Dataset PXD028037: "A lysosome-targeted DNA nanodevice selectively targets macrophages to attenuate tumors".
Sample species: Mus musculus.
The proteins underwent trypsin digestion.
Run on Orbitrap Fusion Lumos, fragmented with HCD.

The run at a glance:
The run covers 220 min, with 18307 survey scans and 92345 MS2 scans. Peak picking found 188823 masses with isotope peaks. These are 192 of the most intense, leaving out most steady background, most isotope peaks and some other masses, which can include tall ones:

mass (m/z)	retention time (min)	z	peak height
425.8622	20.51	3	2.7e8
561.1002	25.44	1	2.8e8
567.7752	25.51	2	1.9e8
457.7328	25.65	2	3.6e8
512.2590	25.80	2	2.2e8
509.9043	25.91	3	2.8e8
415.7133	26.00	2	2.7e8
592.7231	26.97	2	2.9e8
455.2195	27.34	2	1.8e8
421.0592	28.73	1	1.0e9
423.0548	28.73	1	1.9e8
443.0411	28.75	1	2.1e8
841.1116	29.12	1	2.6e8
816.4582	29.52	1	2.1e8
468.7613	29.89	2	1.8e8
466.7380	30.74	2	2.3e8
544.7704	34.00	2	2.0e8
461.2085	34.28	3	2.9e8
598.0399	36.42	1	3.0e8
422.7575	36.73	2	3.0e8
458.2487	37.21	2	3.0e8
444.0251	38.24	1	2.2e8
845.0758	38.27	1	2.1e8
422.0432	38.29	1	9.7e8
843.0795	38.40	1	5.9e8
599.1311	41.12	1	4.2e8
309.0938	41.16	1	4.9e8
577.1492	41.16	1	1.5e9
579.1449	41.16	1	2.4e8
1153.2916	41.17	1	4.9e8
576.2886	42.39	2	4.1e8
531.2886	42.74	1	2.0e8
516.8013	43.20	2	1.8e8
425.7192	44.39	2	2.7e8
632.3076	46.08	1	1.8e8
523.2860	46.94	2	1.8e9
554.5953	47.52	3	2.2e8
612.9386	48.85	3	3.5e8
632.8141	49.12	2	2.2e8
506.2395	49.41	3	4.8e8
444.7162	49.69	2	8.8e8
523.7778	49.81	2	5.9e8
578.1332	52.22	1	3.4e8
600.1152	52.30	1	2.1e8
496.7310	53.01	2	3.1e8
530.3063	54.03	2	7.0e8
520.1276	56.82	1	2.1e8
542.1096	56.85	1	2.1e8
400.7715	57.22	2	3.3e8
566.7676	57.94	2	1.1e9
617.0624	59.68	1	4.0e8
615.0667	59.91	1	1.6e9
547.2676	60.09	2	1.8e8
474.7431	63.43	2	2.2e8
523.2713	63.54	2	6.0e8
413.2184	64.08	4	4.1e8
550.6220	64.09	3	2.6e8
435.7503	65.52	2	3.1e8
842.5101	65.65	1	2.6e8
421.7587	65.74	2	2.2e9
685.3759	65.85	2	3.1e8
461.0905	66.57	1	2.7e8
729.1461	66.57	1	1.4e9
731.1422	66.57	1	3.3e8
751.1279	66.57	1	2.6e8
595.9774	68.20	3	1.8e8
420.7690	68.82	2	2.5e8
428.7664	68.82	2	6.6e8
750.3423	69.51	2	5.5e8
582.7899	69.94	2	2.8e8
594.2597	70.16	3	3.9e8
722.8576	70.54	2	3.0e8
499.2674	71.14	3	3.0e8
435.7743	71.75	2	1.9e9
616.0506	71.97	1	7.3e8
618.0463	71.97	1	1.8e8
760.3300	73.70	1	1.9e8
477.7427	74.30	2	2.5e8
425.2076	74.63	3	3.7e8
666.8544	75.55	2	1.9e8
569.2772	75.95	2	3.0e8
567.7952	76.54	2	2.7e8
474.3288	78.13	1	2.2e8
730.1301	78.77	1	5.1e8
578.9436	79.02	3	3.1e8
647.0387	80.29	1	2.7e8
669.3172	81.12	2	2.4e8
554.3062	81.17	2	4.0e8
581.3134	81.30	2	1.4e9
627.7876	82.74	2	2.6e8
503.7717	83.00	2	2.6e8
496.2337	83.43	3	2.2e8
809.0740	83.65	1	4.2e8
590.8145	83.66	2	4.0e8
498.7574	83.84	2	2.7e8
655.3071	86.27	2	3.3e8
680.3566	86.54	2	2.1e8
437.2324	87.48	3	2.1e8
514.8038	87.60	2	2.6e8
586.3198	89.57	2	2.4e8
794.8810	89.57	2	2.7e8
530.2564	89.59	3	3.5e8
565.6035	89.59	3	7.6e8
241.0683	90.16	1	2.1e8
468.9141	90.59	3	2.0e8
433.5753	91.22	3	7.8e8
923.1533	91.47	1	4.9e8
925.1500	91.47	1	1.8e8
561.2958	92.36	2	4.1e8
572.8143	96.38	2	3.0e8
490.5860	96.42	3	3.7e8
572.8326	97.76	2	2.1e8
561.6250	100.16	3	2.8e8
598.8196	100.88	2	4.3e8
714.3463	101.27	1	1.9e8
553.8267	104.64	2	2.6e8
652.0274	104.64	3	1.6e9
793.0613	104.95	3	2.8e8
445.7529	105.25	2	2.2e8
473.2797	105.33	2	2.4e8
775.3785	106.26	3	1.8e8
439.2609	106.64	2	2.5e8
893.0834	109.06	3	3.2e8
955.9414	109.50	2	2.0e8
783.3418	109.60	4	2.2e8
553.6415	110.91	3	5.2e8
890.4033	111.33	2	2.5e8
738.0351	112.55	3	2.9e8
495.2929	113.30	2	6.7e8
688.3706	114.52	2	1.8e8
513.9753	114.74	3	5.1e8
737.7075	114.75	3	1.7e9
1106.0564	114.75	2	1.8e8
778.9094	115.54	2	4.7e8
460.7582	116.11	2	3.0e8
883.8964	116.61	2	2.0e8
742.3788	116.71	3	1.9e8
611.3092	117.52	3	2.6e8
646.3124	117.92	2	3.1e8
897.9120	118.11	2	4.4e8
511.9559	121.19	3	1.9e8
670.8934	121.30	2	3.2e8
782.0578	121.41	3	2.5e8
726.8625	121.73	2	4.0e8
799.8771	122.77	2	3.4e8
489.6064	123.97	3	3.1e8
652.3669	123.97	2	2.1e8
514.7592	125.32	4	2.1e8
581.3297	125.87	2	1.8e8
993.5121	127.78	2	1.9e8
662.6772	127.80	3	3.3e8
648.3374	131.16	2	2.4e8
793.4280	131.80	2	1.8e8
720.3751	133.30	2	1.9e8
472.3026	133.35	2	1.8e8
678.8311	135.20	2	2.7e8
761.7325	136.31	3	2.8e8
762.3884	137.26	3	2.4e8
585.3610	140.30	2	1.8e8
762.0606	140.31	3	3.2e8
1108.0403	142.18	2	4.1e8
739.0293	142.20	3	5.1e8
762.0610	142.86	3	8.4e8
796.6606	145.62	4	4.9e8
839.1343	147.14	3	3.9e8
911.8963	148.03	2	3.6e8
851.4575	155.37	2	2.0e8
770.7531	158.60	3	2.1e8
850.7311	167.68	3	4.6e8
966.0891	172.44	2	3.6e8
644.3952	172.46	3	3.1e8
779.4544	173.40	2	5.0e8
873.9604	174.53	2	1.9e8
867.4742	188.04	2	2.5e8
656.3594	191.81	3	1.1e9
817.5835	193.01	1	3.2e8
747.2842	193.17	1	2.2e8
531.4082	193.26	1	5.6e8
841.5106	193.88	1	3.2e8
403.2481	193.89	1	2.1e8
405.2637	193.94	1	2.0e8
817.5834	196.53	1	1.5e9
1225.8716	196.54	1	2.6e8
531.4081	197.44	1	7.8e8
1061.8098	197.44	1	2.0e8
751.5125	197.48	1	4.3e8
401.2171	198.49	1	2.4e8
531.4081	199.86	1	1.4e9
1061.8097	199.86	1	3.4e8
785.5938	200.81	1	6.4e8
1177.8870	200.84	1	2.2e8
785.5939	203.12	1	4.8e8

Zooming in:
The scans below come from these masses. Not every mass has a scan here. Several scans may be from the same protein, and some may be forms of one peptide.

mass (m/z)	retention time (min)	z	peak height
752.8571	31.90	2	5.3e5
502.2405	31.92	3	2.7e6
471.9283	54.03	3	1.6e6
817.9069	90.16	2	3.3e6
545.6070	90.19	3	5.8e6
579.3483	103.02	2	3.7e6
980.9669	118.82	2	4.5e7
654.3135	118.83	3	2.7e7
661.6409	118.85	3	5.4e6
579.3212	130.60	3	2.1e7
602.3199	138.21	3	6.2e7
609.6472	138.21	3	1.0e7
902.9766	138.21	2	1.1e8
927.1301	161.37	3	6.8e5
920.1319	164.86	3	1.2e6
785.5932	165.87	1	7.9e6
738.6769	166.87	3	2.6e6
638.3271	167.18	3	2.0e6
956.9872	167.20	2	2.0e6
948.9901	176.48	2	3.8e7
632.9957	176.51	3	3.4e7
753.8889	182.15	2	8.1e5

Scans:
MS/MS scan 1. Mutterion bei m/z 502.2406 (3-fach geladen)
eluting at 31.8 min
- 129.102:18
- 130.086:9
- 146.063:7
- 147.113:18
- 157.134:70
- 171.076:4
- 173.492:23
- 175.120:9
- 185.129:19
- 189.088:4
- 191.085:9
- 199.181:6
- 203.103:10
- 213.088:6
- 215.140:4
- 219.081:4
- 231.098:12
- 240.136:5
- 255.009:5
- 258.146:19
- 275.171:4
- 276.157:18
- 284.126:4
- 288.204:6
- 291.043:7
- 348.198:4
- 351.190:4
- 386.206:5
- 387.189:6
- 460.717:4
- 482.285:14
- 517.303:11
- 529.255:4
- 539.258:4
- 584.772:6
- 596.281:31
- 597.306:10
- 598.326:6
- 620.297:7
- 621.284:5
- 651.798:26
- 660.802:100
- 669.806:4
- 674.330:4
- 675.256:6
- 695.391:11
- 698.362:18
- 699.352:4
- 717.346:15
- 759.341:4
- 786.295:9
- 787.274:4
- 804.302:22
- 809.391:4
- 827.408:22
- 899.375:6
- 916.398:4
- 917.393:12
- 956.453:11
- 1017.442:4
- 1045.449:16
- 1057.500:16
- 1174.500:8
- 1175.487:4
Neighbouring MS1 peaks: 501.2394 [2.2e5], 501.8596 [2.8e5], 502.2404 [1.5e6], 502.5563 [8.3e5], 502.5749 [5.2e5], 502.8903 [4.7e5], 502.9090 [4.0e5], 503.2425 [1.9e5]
Identified fragments: 147.11 -> y1 +K, 276.16 -> y2 +E, 517.30 -> y4 +LQ, 539.26 -> y8(2+), 596.28 -> y9(2+) +N, 660.80 -> y10(2+) +E, 717.35 -> y11(2+) +L, 185.13 -> b2 +AL, 129.10 -> y1-18, 130.09 -> y1-17, 258.15 -> y2-18, 386.21 -> y3-18, 387.19 -> y3-17, 651.80 -> y10-18(2+), 157.13 -> a2
Best match: ALENC(cam)REDLQEK - 99%
Protein: Carbonyl reductase [NADPH] 3 (Cbr3, Q8K354)
Looks chimeric with: MSTETEETDGHLR, 3+, precursor 502.56. Ions: 175.12 -> y1, 219.08 -> b2, 288.20 -> y2, 482.29 -> y4, 698.36 -> y6, 827.41 -> y7, 956.45 -> y8, 1057.50 -> y9

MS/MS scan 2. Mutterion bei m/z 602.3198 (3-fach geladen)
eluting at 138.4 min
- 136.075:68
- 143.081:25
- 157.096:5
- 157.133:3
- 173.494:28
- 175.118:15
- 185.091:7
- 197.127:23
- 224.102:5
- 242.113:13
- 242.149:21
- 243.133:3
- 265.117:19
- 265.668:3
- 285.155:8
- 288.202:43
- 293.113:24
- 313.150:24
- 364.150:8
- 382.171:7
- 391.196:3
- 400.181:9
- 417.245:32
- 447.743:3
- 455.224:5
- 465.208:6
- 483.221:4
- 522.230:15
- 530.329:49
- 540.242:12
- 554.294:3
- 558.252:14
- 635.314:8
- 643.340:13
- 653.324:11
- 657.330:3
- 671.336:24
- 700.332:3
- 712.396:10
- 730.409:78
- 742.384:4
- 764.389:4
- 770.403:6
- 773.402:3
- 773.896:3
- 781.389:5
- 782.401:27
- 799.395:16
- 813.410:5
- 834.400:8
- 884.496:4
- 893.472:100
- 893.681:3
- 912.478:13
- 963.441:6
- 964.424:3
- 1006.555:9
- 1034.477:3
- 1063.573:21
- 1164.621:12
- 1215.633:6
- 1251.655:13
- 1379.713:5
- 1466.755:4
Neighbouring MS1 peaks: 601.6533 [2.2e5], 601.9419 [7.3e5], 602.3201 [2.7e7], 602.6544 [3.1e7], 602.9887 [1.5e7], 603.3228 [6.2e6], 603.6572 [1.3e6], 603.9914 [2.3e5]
Identified fragments: 175.12 -> y1 +R, 288.20 -> y2 +L, 417.25 -> y3 +E, 530.33 -> y4 +L, 265.67 -> y4(2+), 730.41 -> y6 +EA, 893.47 -> y7 +Y, 1006.56 -> y8 +I, 1063.57 -> y9 +G, 1164.62 -> y10 +T, 1251.66 -> y11 +S, 1379.71 -> y13 +GA, 1466.76 -> y14 +S, 782.40 -> y15(2+) +P, 143.08 -> b2 +AA, 242.15 -> b3 +V, 554.29 -> b7, 799.40 -> b10 +STG, 912.48 -> b11 +I, 712.40 -> y6-18, 773.40 -> y15-18(2+), 773.90 -> y15-17(2+), 781.39 -> b10-18, 157.10 -> internal PS-28, 185.09 -> internal PS, 197.13 -> internal VP, 224.10 -> internal PSG-18, 242.11 -> internal PSG, 243.13 -> internal LE, 265.12 -> internal YE-28, 293.11 -> internal YE, 313.15 -> internal PSGA, 364.15 -> internal YEA, 400.18 -> internal PSGAS, 136.08 -> imm. Y
Best match: AAVPSGASTGIYEALELR - 99%
Protein: Alpha-enolase (Eno1, P17182) (or a close relative)

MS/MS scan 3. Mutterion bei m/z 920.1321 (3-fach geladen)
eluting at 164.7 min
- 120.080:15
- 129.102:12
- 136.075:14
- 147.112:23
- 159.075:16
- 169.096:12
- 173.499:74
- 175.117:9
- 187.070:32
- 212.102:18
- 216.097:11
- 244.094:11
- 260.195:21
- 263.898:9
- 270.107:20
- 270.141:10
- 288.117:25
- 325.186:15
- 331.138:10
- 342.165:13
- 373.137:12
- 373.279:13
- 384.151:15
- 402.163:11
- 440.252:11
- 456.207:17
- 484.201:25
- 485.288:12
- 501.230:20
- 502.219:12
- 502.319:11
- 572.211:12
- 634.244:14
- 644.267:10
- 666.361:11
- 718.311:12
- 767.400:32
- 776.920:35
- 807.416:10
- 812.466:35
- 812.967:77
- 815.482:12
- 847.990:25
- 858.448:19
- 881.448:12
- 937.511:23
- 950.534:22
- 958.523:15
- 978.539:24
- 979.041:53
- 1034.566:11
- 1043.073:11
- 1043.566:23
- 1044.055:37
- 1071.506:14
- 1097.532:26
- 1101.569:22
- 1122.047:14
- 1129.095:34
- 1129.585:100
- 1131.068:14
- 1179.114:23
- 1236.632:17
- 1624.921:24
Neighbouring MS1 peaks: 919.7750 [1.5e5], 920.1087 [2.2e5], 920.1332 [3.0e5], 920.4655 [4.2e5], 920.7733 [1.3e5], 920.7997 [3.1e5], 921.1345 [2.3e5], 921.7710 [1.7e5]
Identified fragments: 147.11 -> y1 +K, 260.20 -> y2 +L, 373.28 -> y3 +L, 502.32 -> y4 +E, 815.48 -> y7 +EAL, 1624.92 -> y14, 812.97 -> y14(2+), 950.53 -> y17(2+) +GFA, 979.04 -> y18(2+) +G, 1043.57 -> y19(2+) +E, 1129.59 -> y21(2+) +GD, 1179.11 -> y22(2+) +V, 187.07 -> b2 +DA, 288.12 -> b3 +T, 402.16 -> b4 +N, 501.23 -> b5 +V, 129.10 -> y1-18, 485.29 -> y4-17, 1034.57 -> y19-18(2+), 270.11 -> b3-18, 384.15 -> b4-18, 484.20 -> b5-17, 159.08 -> a2, 169.10 -> internal AP, 216.10 -> internal TN, 244.09 -> internal EN, 120.08 -> imm. F
Best match: DATNVGDEGGFAPN(deam)ILENKEALELLK - 55%; else DATNVGDEGGFAPNILEN(deam)KEALELLK - 35%
Protein: Alpha-enolase (Eno1, P17182)

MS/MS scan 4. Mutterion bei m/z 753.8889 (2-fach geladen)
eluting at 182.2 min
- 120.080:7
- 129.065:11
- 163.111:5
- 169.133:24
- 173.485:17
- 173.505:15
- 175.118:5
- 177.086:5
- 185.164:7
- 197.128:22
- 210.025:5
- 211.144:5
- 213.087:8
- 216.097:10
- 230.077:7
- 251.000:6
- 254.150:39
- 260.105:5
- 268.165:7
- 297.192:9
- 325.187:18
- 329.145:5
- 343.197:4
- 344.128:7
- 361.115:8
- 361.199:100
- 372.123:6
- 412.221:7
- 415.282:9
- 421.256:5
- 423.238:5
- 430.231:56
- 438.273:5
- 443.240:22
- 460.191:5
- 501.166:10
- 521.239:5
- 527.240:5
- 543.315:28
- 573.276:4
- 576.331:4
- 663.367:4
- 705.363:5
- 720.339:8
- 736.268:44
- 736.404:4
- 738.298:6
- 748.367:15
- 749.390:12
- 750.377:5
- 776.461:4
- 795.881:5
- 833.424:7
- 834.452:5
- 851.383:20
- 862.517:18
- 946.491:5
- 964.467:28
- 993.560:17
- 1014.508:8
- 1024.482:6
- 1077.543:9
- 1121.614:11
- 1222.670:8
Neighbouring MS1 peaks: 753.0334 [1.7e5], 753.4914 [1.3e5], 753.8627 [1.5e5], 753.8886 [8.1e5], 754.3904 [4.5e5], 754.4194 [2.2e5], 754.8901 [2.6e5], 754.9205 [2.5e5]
Identified fragments: 177.09 -> y2 +AS, 430.23 -> y5 +PVG, 543.32 -> y6 +L, 573.28 -> b5, 720.34 -> b6 +F, 851.38 -> b7 +M, 964.47 -> b8 +I, 1077.54 -> b9 +L, 216.10 -> y3-18, 412.22 -> y5-18, 254.15 -> internal PVG, 325.19 -> internal PVGA, 460.19 -> internal AMQE, 120.08 -> imm. F
Best match: LAMQEFMILPVGAS - 90%
Protein: Alpha-enolase (Eno1, P17182) (or a close relative)

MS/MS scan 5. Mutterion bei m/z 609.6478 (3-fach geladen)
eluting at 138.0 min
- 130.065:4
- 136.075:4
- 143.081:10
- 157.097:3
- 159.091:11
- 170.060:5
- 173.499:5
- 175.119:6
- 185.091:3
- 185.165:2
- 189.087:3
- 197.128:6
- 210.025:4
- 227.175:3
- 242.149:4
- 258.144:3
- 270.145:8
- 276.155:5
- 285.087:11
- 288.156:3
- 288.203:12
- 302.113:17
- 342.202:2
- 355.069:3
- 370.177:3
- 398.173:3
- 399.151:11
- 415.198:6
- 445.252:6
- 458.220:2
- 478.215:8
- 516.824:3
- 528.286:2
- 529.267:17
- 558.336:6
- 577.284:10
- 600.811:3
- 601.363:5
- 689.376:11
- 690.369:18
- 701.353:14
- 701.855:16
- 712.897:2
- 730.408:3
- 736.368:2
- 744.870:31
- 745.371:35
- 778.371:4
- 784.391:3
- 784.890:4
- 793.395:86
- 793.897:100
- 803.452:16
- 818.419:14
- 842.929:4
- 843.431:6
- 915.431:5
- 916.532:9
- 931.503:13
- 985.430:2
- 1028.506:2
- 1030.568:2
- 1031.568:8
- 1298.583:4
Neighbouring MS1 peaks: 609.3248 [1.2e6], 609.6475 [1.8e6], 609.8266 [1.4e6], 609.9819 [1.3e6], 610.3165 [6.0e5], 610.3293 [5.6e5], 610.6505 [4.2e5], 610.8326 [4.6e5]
Identified fragments: 175.12 -> y1 +R, 288.20 -> y2 +L, 601.36 -> y5 +ALE, 701.35 -> y13(2+), 744.87 -> y14(2+) +S, 793.40 -> y15(2+) +P, 529.27 -> y15(3+), 842.93 -> y16(2+) +V, 143.08 -> b2 +AA, 242.15 -> b3 +V, 784.39 -> y15-18(2+), 136.08 -> imm. Y, 701.86 -> y13(2+) 13C, 745.37 -> y14(2+) 13C, 784.89 -> y15-18(2+) 13C, 793.90 -> y15(2+) 13C, 843.43 -> y16(2+) 13C
Best match: AAVPSGASTGIYEALELR + a sodium ion in place of a proton (+21.982 Da) (site open) - 40%; else other - 60%
Protein: Alpha-enolase (Eno1, P17182) (or a close relative), if the peptide is right

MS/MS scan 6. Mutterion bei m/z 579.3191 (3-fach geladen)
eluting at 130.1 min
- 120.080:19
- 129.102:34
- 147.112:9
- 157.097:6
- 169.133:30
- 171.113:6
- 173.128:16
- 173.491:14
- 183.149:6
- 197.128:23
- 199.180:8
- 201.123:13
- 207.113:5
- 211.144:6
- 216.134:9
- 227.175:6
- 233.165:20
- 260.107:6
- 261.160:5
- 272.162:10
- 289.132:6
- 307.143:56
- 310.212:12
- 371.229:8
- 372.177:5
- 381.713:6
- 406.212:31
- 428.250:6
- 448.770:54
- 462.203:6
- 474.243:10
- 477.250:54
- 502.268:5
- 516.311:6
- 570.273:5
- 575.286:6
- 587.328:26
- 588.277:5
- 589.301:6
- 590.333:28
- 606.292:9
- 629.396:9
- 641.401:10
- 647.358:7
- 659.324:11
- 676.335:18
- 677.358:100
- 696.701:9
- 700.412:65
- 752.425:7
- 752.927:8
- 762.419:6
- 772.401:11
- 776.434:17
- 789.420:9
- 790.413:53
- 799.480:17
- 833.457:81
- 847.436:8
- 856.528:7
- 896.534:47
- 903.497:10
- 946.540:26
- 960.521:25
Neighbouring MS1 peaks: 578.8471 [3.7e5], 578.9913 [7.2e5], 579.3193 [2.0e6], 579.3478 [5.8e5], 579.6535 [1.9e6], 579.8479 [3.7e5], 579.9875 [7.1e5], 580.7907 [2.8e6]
Identified fragments: 147.11 -> y1 +K, 307.14 -> y2 +C(cam), 406.21 -> y3 +V, 477.25 -> y4 +A, 590.33 -> y5 +L, 677.36 -> y6 +S, 776.43 -> y7 +V, 833.46 -> y8 +G, 946.54 -> y9 +L, 216.13 -> b2 +SK, 606.29 -> b6, 790.41 -> b8 +AI, 903.50 -> b9 +L, 960.52 -> b10 +G, 129.10 -> y1-18, 289.13 -> y2-18, 474.24 -> b5-17, 588.28 -> b6-18, 659.32 -> b7-18, 772.40 -> b8-18, 762.42 -> a8, 157.10 -> internal GV, 171.11 -> internal LG, 173.13 -> internal SL-28, 199.18 -> internal IL-28, 201.12 -> internal SL, 227.18 -> internal IL, 260.11 -> internal VC(cam), 272.16 -> internal SLA, 371.23 -> internal VSLA, 120.08 -> imm. F
Best match: SKFGAN(deam)AILGVSLAVC(cam)K - 90%
Protein: Alpha-enolase (Eno1, P17182) (or a close relative)

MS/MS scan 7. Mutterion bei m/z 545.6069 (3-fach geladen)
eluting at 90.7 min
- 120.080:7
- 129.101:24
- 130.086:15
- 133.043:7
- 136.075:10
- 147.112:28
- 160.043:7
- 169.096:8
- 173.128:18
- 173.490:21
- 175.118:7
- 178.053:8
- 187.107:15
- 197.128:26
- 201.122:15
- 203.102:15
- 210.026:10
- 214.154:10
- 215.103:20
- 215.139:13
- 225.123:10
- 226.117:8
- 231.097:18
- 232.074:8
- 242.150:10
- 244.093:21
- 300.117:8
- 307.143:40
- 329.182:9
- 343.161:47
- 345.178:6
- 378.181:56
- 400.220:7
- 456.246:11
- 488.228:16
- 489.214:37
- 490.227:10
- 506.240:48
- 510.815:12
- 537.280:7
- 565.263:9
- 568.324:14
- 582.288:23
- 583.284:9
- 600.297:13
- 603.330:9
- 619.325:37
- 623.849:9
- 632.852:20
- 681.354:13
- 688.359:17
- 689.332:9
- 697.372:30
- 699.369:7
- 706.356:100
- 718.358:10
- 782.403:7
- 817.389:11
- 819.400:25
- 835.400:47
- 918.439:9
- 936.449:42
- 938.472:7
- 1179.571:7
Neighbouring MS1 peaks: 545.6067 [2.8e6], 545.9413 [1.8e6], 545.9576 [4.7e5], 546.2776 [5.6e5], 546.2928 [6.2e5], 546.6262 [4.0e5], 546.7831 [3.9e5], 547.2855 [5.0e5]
Identified fragments: 147.11 -> y1 +K, 307.14 -> y2 +C(cam), 378.18 -> y3 +A, 506.24 -> y4 +Q, 619.33 -> y5 +L, 706.36 -> y6 +S, 835.40 -> y7 +E, 936.45 -> y8 +T, 1179.57 -> y11 +GSV, 215.10 -> b2 +VN(deam), 343.16 -> b3 +Q, 456.25 -> b4 +I, 600.30 -> b6 +GS, 699.37 -> b7 +V, 129.10 -> y1-18, 130.09 -> y1-17, 488.23 -> y4-18, 489.21 -> y4-17, 689.33 -> y6-17, 817.39 -> y7-18, 918.44 -> y8-18, 582.29 -> b6-18, 681.35 -> b7-18, 782.40 -> b8-18, 187.11 -> a2, 173.13 -> internal VT-28, 201.12 -> internal VT, 203.10 -> internal TE-28, 214.15 -> internal QI-28, 231.10 -> internal TE, 232.07 -> internal AC(cam), 242.15 -> internal QI, 244.09 -> internal N(deam)Q, 329.18 -> internal SLQ, 345.18 -> internal GSVT, 400.22 -> internal SLQA, 133.04 -> imm. C(cam)
Best match: VN(deam)QIGSVTESLQAC(cam)K - 50%; else VN(deam)QIGSVTESIQAC(cam)K - 50%
Protein: Alpha-enolase (Eno1, P17182) (or a close relative)

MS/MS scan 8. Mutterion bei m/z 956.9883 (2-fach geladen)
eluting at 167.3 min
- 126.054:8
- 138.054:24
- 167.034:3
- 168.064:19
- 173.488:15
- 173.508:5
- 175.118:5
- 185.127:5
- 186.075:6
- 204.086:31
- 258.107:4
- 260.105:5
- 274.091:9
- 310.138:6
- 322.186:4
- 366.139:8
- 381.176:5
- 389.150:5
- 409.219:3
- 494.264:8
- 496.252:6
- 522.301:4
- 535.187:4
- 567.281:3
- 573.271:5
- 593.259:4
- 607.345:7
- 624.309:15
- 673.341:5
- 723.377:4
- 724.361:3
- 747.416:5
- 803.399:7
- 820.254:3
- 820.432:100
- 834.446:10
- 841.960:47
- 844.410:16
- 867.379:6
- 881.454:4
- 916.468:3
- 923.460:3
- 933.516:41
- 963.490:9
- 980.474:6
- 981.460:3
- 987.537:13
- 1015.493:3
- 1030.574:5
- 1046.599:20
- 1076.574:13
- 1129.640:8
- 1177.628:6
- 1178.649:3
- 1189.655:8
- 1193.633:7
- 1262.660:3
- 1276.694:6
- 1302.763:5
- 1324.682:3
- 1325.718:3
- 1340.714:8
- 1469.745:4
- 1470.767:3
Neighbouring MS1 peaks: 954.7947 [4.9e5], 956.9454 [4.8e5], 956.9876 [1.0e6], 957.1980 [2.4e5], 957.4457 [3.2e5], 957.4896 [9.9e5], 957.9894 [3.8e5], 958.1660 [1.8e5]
Identified fragments: 175.12 -> y1 +R, 322.19 -> y2 +F, 409.22 -> y3 +S, 496.25 -> y4 +S, 567.28 -> y5 +A, 624.31 -> y6 +G, 723.38 -> y7 +V, 820.43 -> y8 +P, 933.52 -> y9 +L, 1046.60 -> y10 +I, 1193.63 -> y11 +M(ox), 1340.71 -> y12 +F, 1469.75 -> y13 +E, 185.13 -> b2 +LA, 573.27 -> b5 +MQE, 867.38 -> b7 +FM(ox), 803.40 -> y8-17, 1129.64 -> y11-64, 389.15 -> internal MQE
Best match: LAMQEFM(ox)ILPVGASSFR - 99%
Protein: Alpha-enolase (Eno1, P17182)

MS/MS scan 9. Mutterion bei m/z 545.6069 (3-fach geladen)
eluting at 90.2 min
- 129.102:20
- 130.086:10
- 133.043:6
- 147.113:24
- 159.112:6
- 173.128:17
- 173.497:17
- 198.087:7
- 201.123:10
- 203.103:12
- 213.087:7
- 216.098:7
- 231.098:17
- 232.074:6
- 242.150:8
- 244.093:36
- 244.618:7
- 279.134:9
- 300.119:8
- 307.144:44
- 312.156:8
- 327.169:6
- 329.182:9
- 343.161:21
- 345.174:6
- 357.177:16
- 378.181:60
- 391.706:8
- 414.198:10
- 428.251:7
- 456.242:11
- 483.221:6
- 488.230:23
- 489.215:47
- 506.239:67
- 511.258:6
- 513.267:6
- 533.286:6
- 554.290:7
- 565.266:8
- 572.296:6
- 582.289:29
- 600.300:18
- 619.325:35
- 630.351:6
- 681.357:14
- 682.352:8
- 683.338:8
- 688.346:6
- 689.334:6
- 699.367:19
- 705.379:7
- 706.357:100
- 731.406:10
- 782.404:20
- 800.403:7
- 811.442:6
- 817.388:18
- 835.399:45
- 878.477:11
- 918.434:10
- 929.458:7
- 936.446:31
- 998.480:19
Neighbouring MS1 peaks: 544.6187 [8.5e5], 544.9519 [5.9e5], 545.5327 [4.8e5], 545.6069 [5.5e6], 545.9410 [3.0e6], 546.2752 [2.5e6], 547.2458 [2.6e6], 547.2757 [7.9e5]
Identified fragments: 147.11 -> y1 +K, 307.14 -> y2 +C(cam), 378.18 -> y3 +A, 506.24 -> y4 +Q, 619.33 -> y5 +L, 706.36 -> y6 +S, 835.40 -> y7 +E, 936.45 -> y8 +T, 343.16 -> b3 +VN(deam)Q, 456.24 -> b4 +I, 513.27 -> b5 +G, 600.30 -> b6 +S, 699.37 -> b7 +V, 929.46 -> b9 +TE, 129.10 -> y1-18, 130.09 -> y1-17, 488.23 -> y4-18, 489.22 -> y4-17, 688.35 -> y6-18, 689.33 -> y6-17, 817.39 -> y7-18, 918.43 -> y8-18, 582.29 -> b6-18, 681.36 -> b7-18, 782.40 -> b8-18, 998.48 -> b10-18, 428.25 -> a4, 173.13 -> internal VT-28, 201.12 -> internal VT, 203.10 -> internal TE-28, 213.09 -> internal TE-18, 216.10 -> internal N(deam)Q-28, 231.10 -> internal TE, 232.07 -> internal AC(cam), 242.15 -> internal QI, 244.09 -> internal N(deam)Q, 329.18 -> internal SLQ, 345.17 -> internal GSVT, 357.18 -> internal N(deam)QI, 414.20 -> internal N(deam)QIG, 133.04 -> imm. C(cam)
Best match: VN(deam)QIGSVTESLQAC(cam)K - 95%
Protein: Alpha-enolase (Eno1, P17182) (or a close relative)

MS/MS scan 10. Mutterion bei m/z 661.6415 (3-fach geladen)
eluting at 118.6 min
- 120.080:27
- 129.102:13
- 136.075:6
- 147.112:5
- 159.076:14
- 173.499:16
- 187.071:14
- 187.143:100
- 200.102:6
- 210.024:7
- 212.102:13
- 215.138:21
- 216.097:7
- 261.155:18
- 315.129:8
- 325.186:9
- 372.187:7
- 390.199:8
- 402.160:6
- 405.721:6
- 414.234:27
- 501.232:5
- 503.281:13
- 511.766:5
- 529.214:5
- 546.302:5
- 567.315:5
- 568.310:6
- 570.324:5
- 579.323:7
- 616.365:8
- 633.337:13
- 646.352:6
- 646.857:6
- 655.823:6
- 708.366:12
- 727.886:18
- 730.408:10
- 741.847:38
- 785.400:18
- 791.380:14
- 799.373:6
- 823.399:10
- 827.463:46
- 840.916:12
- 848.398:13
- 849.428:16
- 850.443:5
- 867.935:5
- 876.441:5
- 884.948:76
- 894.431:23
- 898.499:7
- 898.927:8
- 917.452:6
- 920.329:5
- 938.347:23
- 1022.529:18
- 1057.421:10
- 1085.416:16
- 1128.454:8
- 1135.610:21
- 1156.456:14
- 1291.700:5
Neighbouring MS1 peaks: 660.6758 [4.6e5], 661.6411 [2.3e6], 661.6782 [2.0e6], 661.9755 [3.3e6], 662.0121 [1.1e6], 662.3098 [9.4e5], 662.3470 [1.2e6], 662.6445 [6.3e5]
Identified fragments: 147.11 -> y1 +K, 261.16 -> y2 +N, 390.20 -> y3 +E, 503.28 -> y4 +L, 616.37 -> y5 +I, 730.41 -> y6 +N, 827.46 -> y7 +P, 414.23 -> y7(2+), 898.50 -> y8 +A, 655.82 -> y12(2+), 741.85 -> y14(2+) +GD, 791.38 -> y15(2+) +V, 848.40 -> y16(2+) +N, 898.93 -> y17(2+) +T, 187.07 -> b2 +DA, 402.16 -> b4 +TN, 501.23 -> b5 +V, 938.35 -> b10, 1085.42 -> b11 +F, 1156.46 -> b12 +A, 129.10 -> y1-18, 372.19 -> y3-18, 405.72 -> y7-17(2+), 920.33 -> b10-18, 159.08 -> a2, 1057.42 -> a11, 1128.45 -> a12, 325.19 -> internal PNI, 567.32 -> internal PNILE, 120.08 -> imm. F
Best match: DATNVGDEGGFAPNILENK and a sodium ion in place of a proton (+21.982 Da), position not fixed by the fragments - 90%
Protein: Alpha-enolase (Eno1, P17182)

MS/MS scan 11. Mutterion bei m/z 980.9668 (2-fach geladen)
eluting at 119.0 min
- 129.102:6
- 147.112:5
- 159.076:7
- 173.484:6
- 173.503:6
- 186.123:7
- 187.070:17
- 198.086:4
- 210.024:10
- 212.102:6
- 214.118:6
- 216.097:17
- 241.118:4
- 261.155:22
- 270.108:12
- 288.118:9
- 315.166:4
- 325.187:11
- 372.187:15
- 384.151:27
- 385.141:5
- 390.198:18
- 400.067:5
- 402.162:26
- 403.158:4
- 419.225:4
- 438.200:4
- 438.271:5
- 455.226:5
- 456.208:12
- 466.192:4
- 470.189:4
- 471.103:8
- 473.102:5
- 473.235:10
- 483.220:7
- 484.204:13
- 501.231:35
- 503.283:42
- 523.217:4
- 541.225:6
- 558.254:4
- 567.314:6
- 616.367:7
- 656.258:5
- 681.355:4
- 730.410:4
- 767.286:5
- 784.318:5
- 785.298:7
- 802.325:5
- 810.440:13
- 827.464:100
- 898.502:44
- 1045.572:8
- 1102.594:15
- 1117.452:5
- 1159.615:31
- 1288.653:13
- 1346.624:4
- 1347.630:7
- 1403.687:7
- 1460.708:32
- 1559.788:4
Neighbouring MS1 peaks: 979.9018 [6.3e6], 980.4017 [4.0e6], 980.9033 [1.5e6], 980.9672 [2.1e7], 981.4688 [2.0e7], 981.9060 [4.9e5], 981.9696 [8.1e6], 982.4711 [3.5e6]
Against scan 10, the neutral mass is about 21.98 Da lighter. The peaks in common include scan 10's y1, y2, y3, y4, y5, y6, y7 and y8.
Identified fragments: 147.11 -> y1 +K, 261.16 -> y2 +N, 390.20 -> y3 +E, 503.28 -> y4 +L, 616.37 -> y5 +I, 730.41 -> y6 +N, 827.46 -> y7 +P, 898.50 -> y8 +A, 1045.57 -> y9 +F, 1102.59 -> y10 +G, 1159.62 -> y11 +G, 1288.65 -> y12 +E, 1403.69 -> y13 +D, 1460.71 -> y14 +G, 1559.79 -> y15 +V, 187.07 -> b2 +DA, 288.12 -> b3 +T, 402.16 -> b4 +N, 501.23 -> b5 +V, 558.25 -> b6 +G, 802.33 -> b8 +DE, 129.10 -> y1-18, 372.19 -> y3-18, 810.44 -> y7-17, 270.11 -> b3-18, 384.15 -> b4-18, 385.14 -> b4-17, 483.22 -> b5-18, 484.20 -> b5-17, 541.23 -> b6-17, 656.26 -> b7-17, 784.32 -> b8-18, 785.30 -> b8-17, 1117.45 -> b12-17, 159.08 -> a2, 473.24 -> a5, 186.12 -> internal NV-28, 198.09 -> internal TN-18, 212.10 -> internal PN, 214.12 -> internal NV, 216.10 -> internal TN, 315.17 -> internal TNV, 325.19 -> internal PNI, 438.27 -> internal PNIL, 567.31 -> internal PNILE, 681.36 -> internal PNILEN
Best match: DATNVGDEGGFAPNILENK - 99%
Protein: Alpha-enolase (Eno1, P17182)

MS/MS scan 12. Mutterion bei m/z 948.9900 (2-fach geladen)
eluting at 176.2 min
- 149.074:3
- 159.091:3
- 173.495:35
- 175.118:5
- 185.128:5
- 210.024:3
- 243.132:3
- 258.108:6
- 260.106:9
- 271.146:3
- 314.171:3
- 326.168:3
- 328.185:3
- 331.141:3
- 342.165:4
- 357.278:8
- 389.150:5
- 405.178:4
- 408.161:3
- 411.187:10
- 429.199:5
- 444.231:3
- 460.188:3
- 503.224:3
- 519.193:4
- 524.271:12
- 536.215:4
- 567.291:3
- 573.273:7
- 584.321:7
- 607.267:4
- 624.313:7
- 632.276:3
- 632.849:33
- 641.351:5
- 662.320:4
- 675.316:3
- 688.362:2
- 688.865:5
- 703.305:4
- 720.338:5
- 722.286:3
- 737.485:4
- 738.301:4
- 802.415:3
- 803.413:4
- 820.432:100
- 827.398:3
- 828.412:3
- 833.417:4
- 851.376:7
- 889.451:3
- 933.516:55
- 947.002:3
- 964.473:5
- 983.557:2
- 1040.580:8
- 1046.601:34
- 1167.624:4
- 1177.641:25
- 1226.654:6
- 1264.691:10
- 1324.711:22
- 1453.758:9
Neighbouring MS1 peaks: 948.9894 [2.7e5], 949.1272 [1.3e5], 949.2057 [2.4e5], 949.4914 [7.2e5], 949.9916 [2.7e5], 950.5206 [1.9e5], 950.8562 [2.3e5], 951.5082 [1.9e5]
Compared with scan 8, this peptide measures about 16.00 Da lighter. The peaks in common include scan 8's b2, b5, y1, y5, y6, y8, y9 and y10. Shifted by that mass: that scan's b7 to 851.38, y11 to 1177.64, y12 to 1324.71, y13 to 1453.76.
Identified fragments: 175.12 -> y1 +R, 567.29 -> y5, 624.31 -> y6 +G, 820.43 -> y8 +PV, 933.52 -> y9 +L, 1046.60 -> y10 +I, 1177.64 -> y11 +M, 1324.71 -> y12 +F, 1453.76 -> y13 +E, 185.13 -> b2 +LA, 444.23 -> b4 +MQ, 573.27 -> b5 +E, 720.34 -> b6 +F, 851.38 -> b7 +M, 964.47 -> b8 +I, 802.42 -> y8-18, 803.41 -> y8-17, 703.31 -> b6-17, 258.11 -> internal QE, 260.11 -> internal MQ, 331.14 -> internal AMQ, 389.15 -> internal MQE, 405.18 -> internal QEF, 408.16 -> internal EFM, 460.19 -> internal AMQE, 536.22 -> internal MQEF
Best match: LAMQEFMILPVGASSFR - 99%
Protein: Alpha-enolase (Eno1, P17182)

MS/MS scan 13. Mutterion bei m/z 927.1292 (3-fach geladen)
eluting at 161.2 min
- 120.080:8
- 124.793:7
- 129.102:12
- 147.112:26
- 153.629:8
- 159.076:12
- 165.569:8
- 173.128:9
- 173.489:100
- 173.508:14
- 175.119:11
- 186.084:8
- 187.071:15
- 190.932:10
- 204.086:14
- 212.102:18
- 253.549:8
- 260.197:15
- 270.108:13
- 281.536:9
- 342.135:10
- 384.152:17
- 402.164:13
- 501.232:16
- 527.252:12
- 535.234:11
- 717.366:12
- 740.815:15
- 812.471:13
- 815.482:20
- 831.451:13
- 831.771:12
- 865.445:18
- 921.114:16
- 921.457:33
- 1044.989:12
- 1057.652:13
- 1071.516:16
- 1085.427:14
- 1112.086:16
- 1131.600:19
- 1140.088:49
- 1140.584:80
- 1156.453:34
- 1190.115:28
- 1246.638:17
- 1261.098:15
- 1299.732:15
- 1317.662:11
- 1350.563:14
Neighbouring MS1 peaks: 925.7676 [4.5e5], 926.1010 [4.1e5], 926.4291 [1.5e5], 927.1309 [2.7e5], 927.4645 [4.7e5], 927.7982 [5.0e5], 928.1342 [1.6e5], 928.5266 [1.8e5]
Identified fragments: 147.11 -> y1 +K, 260.20 -> y2 +L, 815.48 -> y7, 1299.73 -> y11, 812.47 -> y14(2+) +PNI, 1140.09 -> y21(2+), 1246.64 -> y23(2+) +NV, 187.07 -> b2 +DA, 402.16 -> b4 +TN, 501.23 -> b5 +V, 1085.43 -> b11, 1156.45 -> b12 +A, 129.10 -> y1-18, 270.11 -> b3-18, 384.15 -> b4-18, 159.08 -> a2, 921.11 -> precursor-18(3+), 921.46 -> precursor-17(3+), 120.08 -> imm. F, 1140.58 -> y21(2+) 13C
Best match: DATNVGDEGGFAPNILENKEALELLK with a sodium ion in place of a proton (+21.982 Da) (unlocalised) - 40%; else other - 60%
Protein: Alpha-enolase (Eno1, P17182), if the peptide is right

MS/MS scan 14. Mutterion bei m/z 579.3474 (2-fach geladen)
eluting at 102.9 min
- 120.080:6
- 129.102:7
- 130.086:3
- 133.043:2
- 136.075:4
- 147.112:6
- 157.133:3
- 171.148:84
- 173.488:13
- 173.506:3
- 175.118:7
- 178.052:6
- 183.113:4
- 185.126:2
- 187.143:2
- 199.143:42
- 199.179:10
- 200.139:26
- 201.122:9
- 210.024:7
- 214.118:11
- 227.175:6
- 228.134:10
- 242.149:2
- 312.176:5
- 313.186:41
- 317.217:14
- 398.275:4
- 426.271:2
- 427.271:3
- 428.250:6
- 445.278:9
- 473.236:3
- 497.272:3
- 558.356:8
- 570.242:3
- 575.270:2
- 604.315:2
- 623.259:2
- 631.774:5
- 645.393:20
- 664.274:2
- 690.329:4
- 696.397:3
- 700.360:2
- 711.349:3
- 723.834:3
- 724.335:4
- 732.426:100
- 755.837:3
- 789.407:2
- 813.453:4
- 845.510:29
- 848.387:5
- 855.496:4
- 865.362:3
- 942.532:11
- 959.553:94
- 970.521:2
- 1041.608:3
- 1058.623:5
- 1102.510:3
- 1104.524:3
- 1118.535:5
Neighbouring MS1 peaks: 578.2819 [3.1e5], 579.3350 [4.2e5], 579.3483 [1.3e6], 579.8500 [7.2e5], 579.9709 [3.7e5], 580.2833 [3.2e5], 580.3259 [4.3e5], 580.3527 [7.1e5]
Identified fragments: 147.11 -> y1 +K, 317.22 -> y3 +GL, 445.28 -> y4 +Q, 558.36 -> y5 +L, 645.39 -> y6 +S, 732.43 -> y7 +S, 845.51 -> y8 +I, 959.55 -> y9 +N, 1058.62 -> y10 +V, 199.14 -> b2 +VV, 313.19 -> b3 +N, 426.27 -> b4 +I, 129.10 -> y1-18, 130.09 -> y1-17, 428.25 -> y4-17, 942.53 -> y9-17, 1041.61 -> y10-17, 696.40 -> b7-17, 171.15 -> a2, 398.28 -> a4, 183.11 -> internal IS-18, 200.14 -> internal NI-28, 201.12 -> internal IS, 214.12 -> internal VN, 228.13 -> internal NI, 242.15 -> internal LQ
Best match: VVNISSLQGLK - 99%
Protein: Carbonyl reductase [NADPH] 3 (Cbr3, Q8K354)

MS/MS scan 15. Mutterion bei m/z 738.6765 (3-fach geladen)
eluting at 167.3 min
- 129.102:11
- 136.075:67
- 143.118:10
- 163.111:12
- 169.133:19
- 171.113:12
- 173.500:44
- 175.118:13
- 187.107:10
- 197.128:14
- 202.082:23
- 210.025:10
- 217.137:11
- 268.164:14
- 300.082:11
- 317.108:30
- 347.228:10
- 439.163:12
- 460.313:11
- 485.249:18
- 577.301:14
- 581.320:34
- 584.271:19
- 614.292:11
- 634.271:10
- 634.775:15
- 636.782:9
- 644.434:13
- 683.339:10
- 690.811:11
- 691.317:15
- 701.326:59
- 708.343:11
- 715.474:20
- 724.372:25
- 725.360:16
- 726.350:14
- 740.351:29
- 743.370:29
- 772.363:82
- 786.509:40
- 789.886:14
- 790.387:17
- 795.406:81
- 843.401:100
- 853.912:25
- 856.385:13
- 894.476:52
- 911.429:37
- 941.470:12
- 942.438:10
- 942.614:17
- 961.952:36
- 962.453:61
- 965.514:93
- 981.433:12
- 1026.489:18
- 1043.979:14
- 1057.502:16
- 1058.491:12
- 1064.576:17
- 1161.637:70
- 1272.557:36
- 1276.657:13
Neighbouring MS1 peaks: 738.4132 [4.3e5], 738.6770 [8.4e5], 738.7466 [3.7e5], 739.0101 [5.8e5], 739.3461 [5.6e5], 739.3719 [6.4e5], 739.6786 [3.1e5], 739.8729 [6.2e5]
Identified fragments: nothing assigned
Best match: unknown

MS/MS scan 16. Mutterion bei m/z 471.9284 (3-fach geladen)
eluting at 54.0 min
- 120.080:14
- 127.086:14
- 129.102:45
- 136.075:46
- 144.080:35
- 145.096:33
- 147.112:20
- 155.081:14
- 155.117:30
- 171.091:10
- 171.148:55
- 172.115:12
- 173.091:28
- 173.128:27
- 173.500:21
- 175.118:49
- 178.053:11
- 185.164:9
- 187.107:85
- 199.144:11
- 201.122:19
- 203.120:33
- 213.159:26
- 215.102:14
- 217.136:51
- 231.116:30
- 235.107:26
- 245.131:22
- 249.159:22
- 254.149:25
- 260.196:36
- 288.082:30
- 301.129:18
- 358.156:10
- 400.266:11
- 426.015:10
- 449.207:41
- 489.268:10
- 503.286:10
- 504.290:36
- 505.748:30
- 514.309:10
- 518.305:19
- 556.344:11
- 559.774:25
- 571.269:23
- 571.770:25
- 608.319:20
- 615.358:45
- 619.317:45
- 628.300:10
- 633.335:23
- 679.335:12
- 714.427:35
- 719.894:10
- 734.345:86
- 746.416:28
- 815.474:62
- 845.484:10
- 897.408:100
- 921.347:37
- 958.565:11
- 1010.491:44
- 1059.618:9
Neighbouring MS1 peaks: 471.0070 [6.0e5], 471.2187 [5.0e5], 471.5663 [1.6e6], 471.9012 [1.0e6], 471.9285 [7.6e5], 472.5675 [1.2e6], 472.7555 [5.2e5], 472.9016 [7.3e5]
Identified fragments: 175.12 -> y1 +R, 400.27 -> y3 +PK, 514.31 -> y4 +N, 615.36 -> y5 +T, 714.43 -> y6 +V, 815.47 -> y7 +T, 608.32 -> y11(2+), 199.14 -> b2 +VV, 171.15 -> a2
Best match: VVGDDLTVTNPKR - 99%
Protein: Alpha-enolase (Eno1, P17182)

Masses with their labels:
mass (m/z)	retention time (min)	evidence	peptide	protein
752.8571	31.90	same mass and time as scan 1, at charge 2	ALENC(cam)REDLQEK	Cbr3
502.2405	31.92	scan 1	ALENC(cam)REDLQEK	Cbr3
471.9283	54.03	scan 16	VVGDDLTVTNPKR	Eno1
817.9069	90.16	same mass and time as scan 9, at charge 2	VN(deam)QIGSVTESLQAC(cam)K	Eno1 (or a close relative)
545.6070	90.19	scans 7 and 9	VN(deam)QIGSVTESLQAC(cam)K	Eno1 (or a close relative)
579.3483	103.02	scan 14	VVNISSLQGLK	Cbr3
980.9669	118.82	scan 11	DATNVGDEGGFAPNILENK	Eno1
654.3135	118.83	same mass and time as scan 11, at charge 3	DATNVGDEGGFAPNILENK	Eno1
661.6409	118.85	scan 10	DATNVGDEGGFAPNILENK, carrying a sodium ion in place of a proton (+21.982 Da) at an undetermined site	Eno1
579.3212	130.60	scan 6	SKFGAN(deam)AILGVSLAVC(cam)K	Eno1 (or a close relative)
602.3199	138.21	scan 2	AAVPSGASTGIYEALELR	Eno1 (or a close relative)
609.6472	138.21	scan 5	AAVPSGASTGIYEALELR, carrying a sodium ion in place of a proton (+21.982 Da) at an undetermined site (only a guess)	Eno1 (or a close relative), if the peptide is right
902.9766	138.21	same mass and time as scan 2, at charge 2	AAVPSGASTGIYEALELR	Eno1 (or a close relative)
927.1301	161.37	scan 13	DATNVGDEGGFAPNILENKEALELLK with a sodium ion in place of a proton (+21.982 Da); the site is not settled (only a guess)	Eno1, if the peptide is right
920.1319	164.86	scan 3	DATNVGDEGGFAPN(deam)ILENKEALELLK (site uncertain)	Eno1
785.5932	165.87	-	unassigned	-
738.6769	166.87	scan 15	unassigned	-
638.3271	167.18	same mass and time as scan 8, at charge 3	LAMQEFM(ox)ILPVGASSFR	Eno1
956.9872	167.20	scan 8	LAMQEFM(ox)ILPVGASSFR	Eno1
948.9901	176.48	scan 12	LAMQEFMILPVGASSFR	Eno1
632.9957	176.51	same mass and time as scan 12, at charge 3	LAMQEFMILPVGASSFR	Eno1
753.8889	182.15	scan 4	LAMQEFMILPVGAS	Eno1 (or a close relative)

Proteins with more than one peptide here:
- Scans 1 and 14: 2 peptides of Carbonyl reductase [NADPH] 3 (Cbr3, Q8K354). These scans cover residues 135-157 of its 277 residues.
- Scans 2, 3, 4, 6, 7, 8, 9, 10, 11, 12 and 16: 8 peptides of Alpha-enolase (Eno1, P17182). These scans cover residues 33-50, 104-120, 163-179, 203-228, 315-327 and 344-358 of its 434 residues. 4 of the peptides could also come from a close relative. Scans 5 and 13 may belong here too.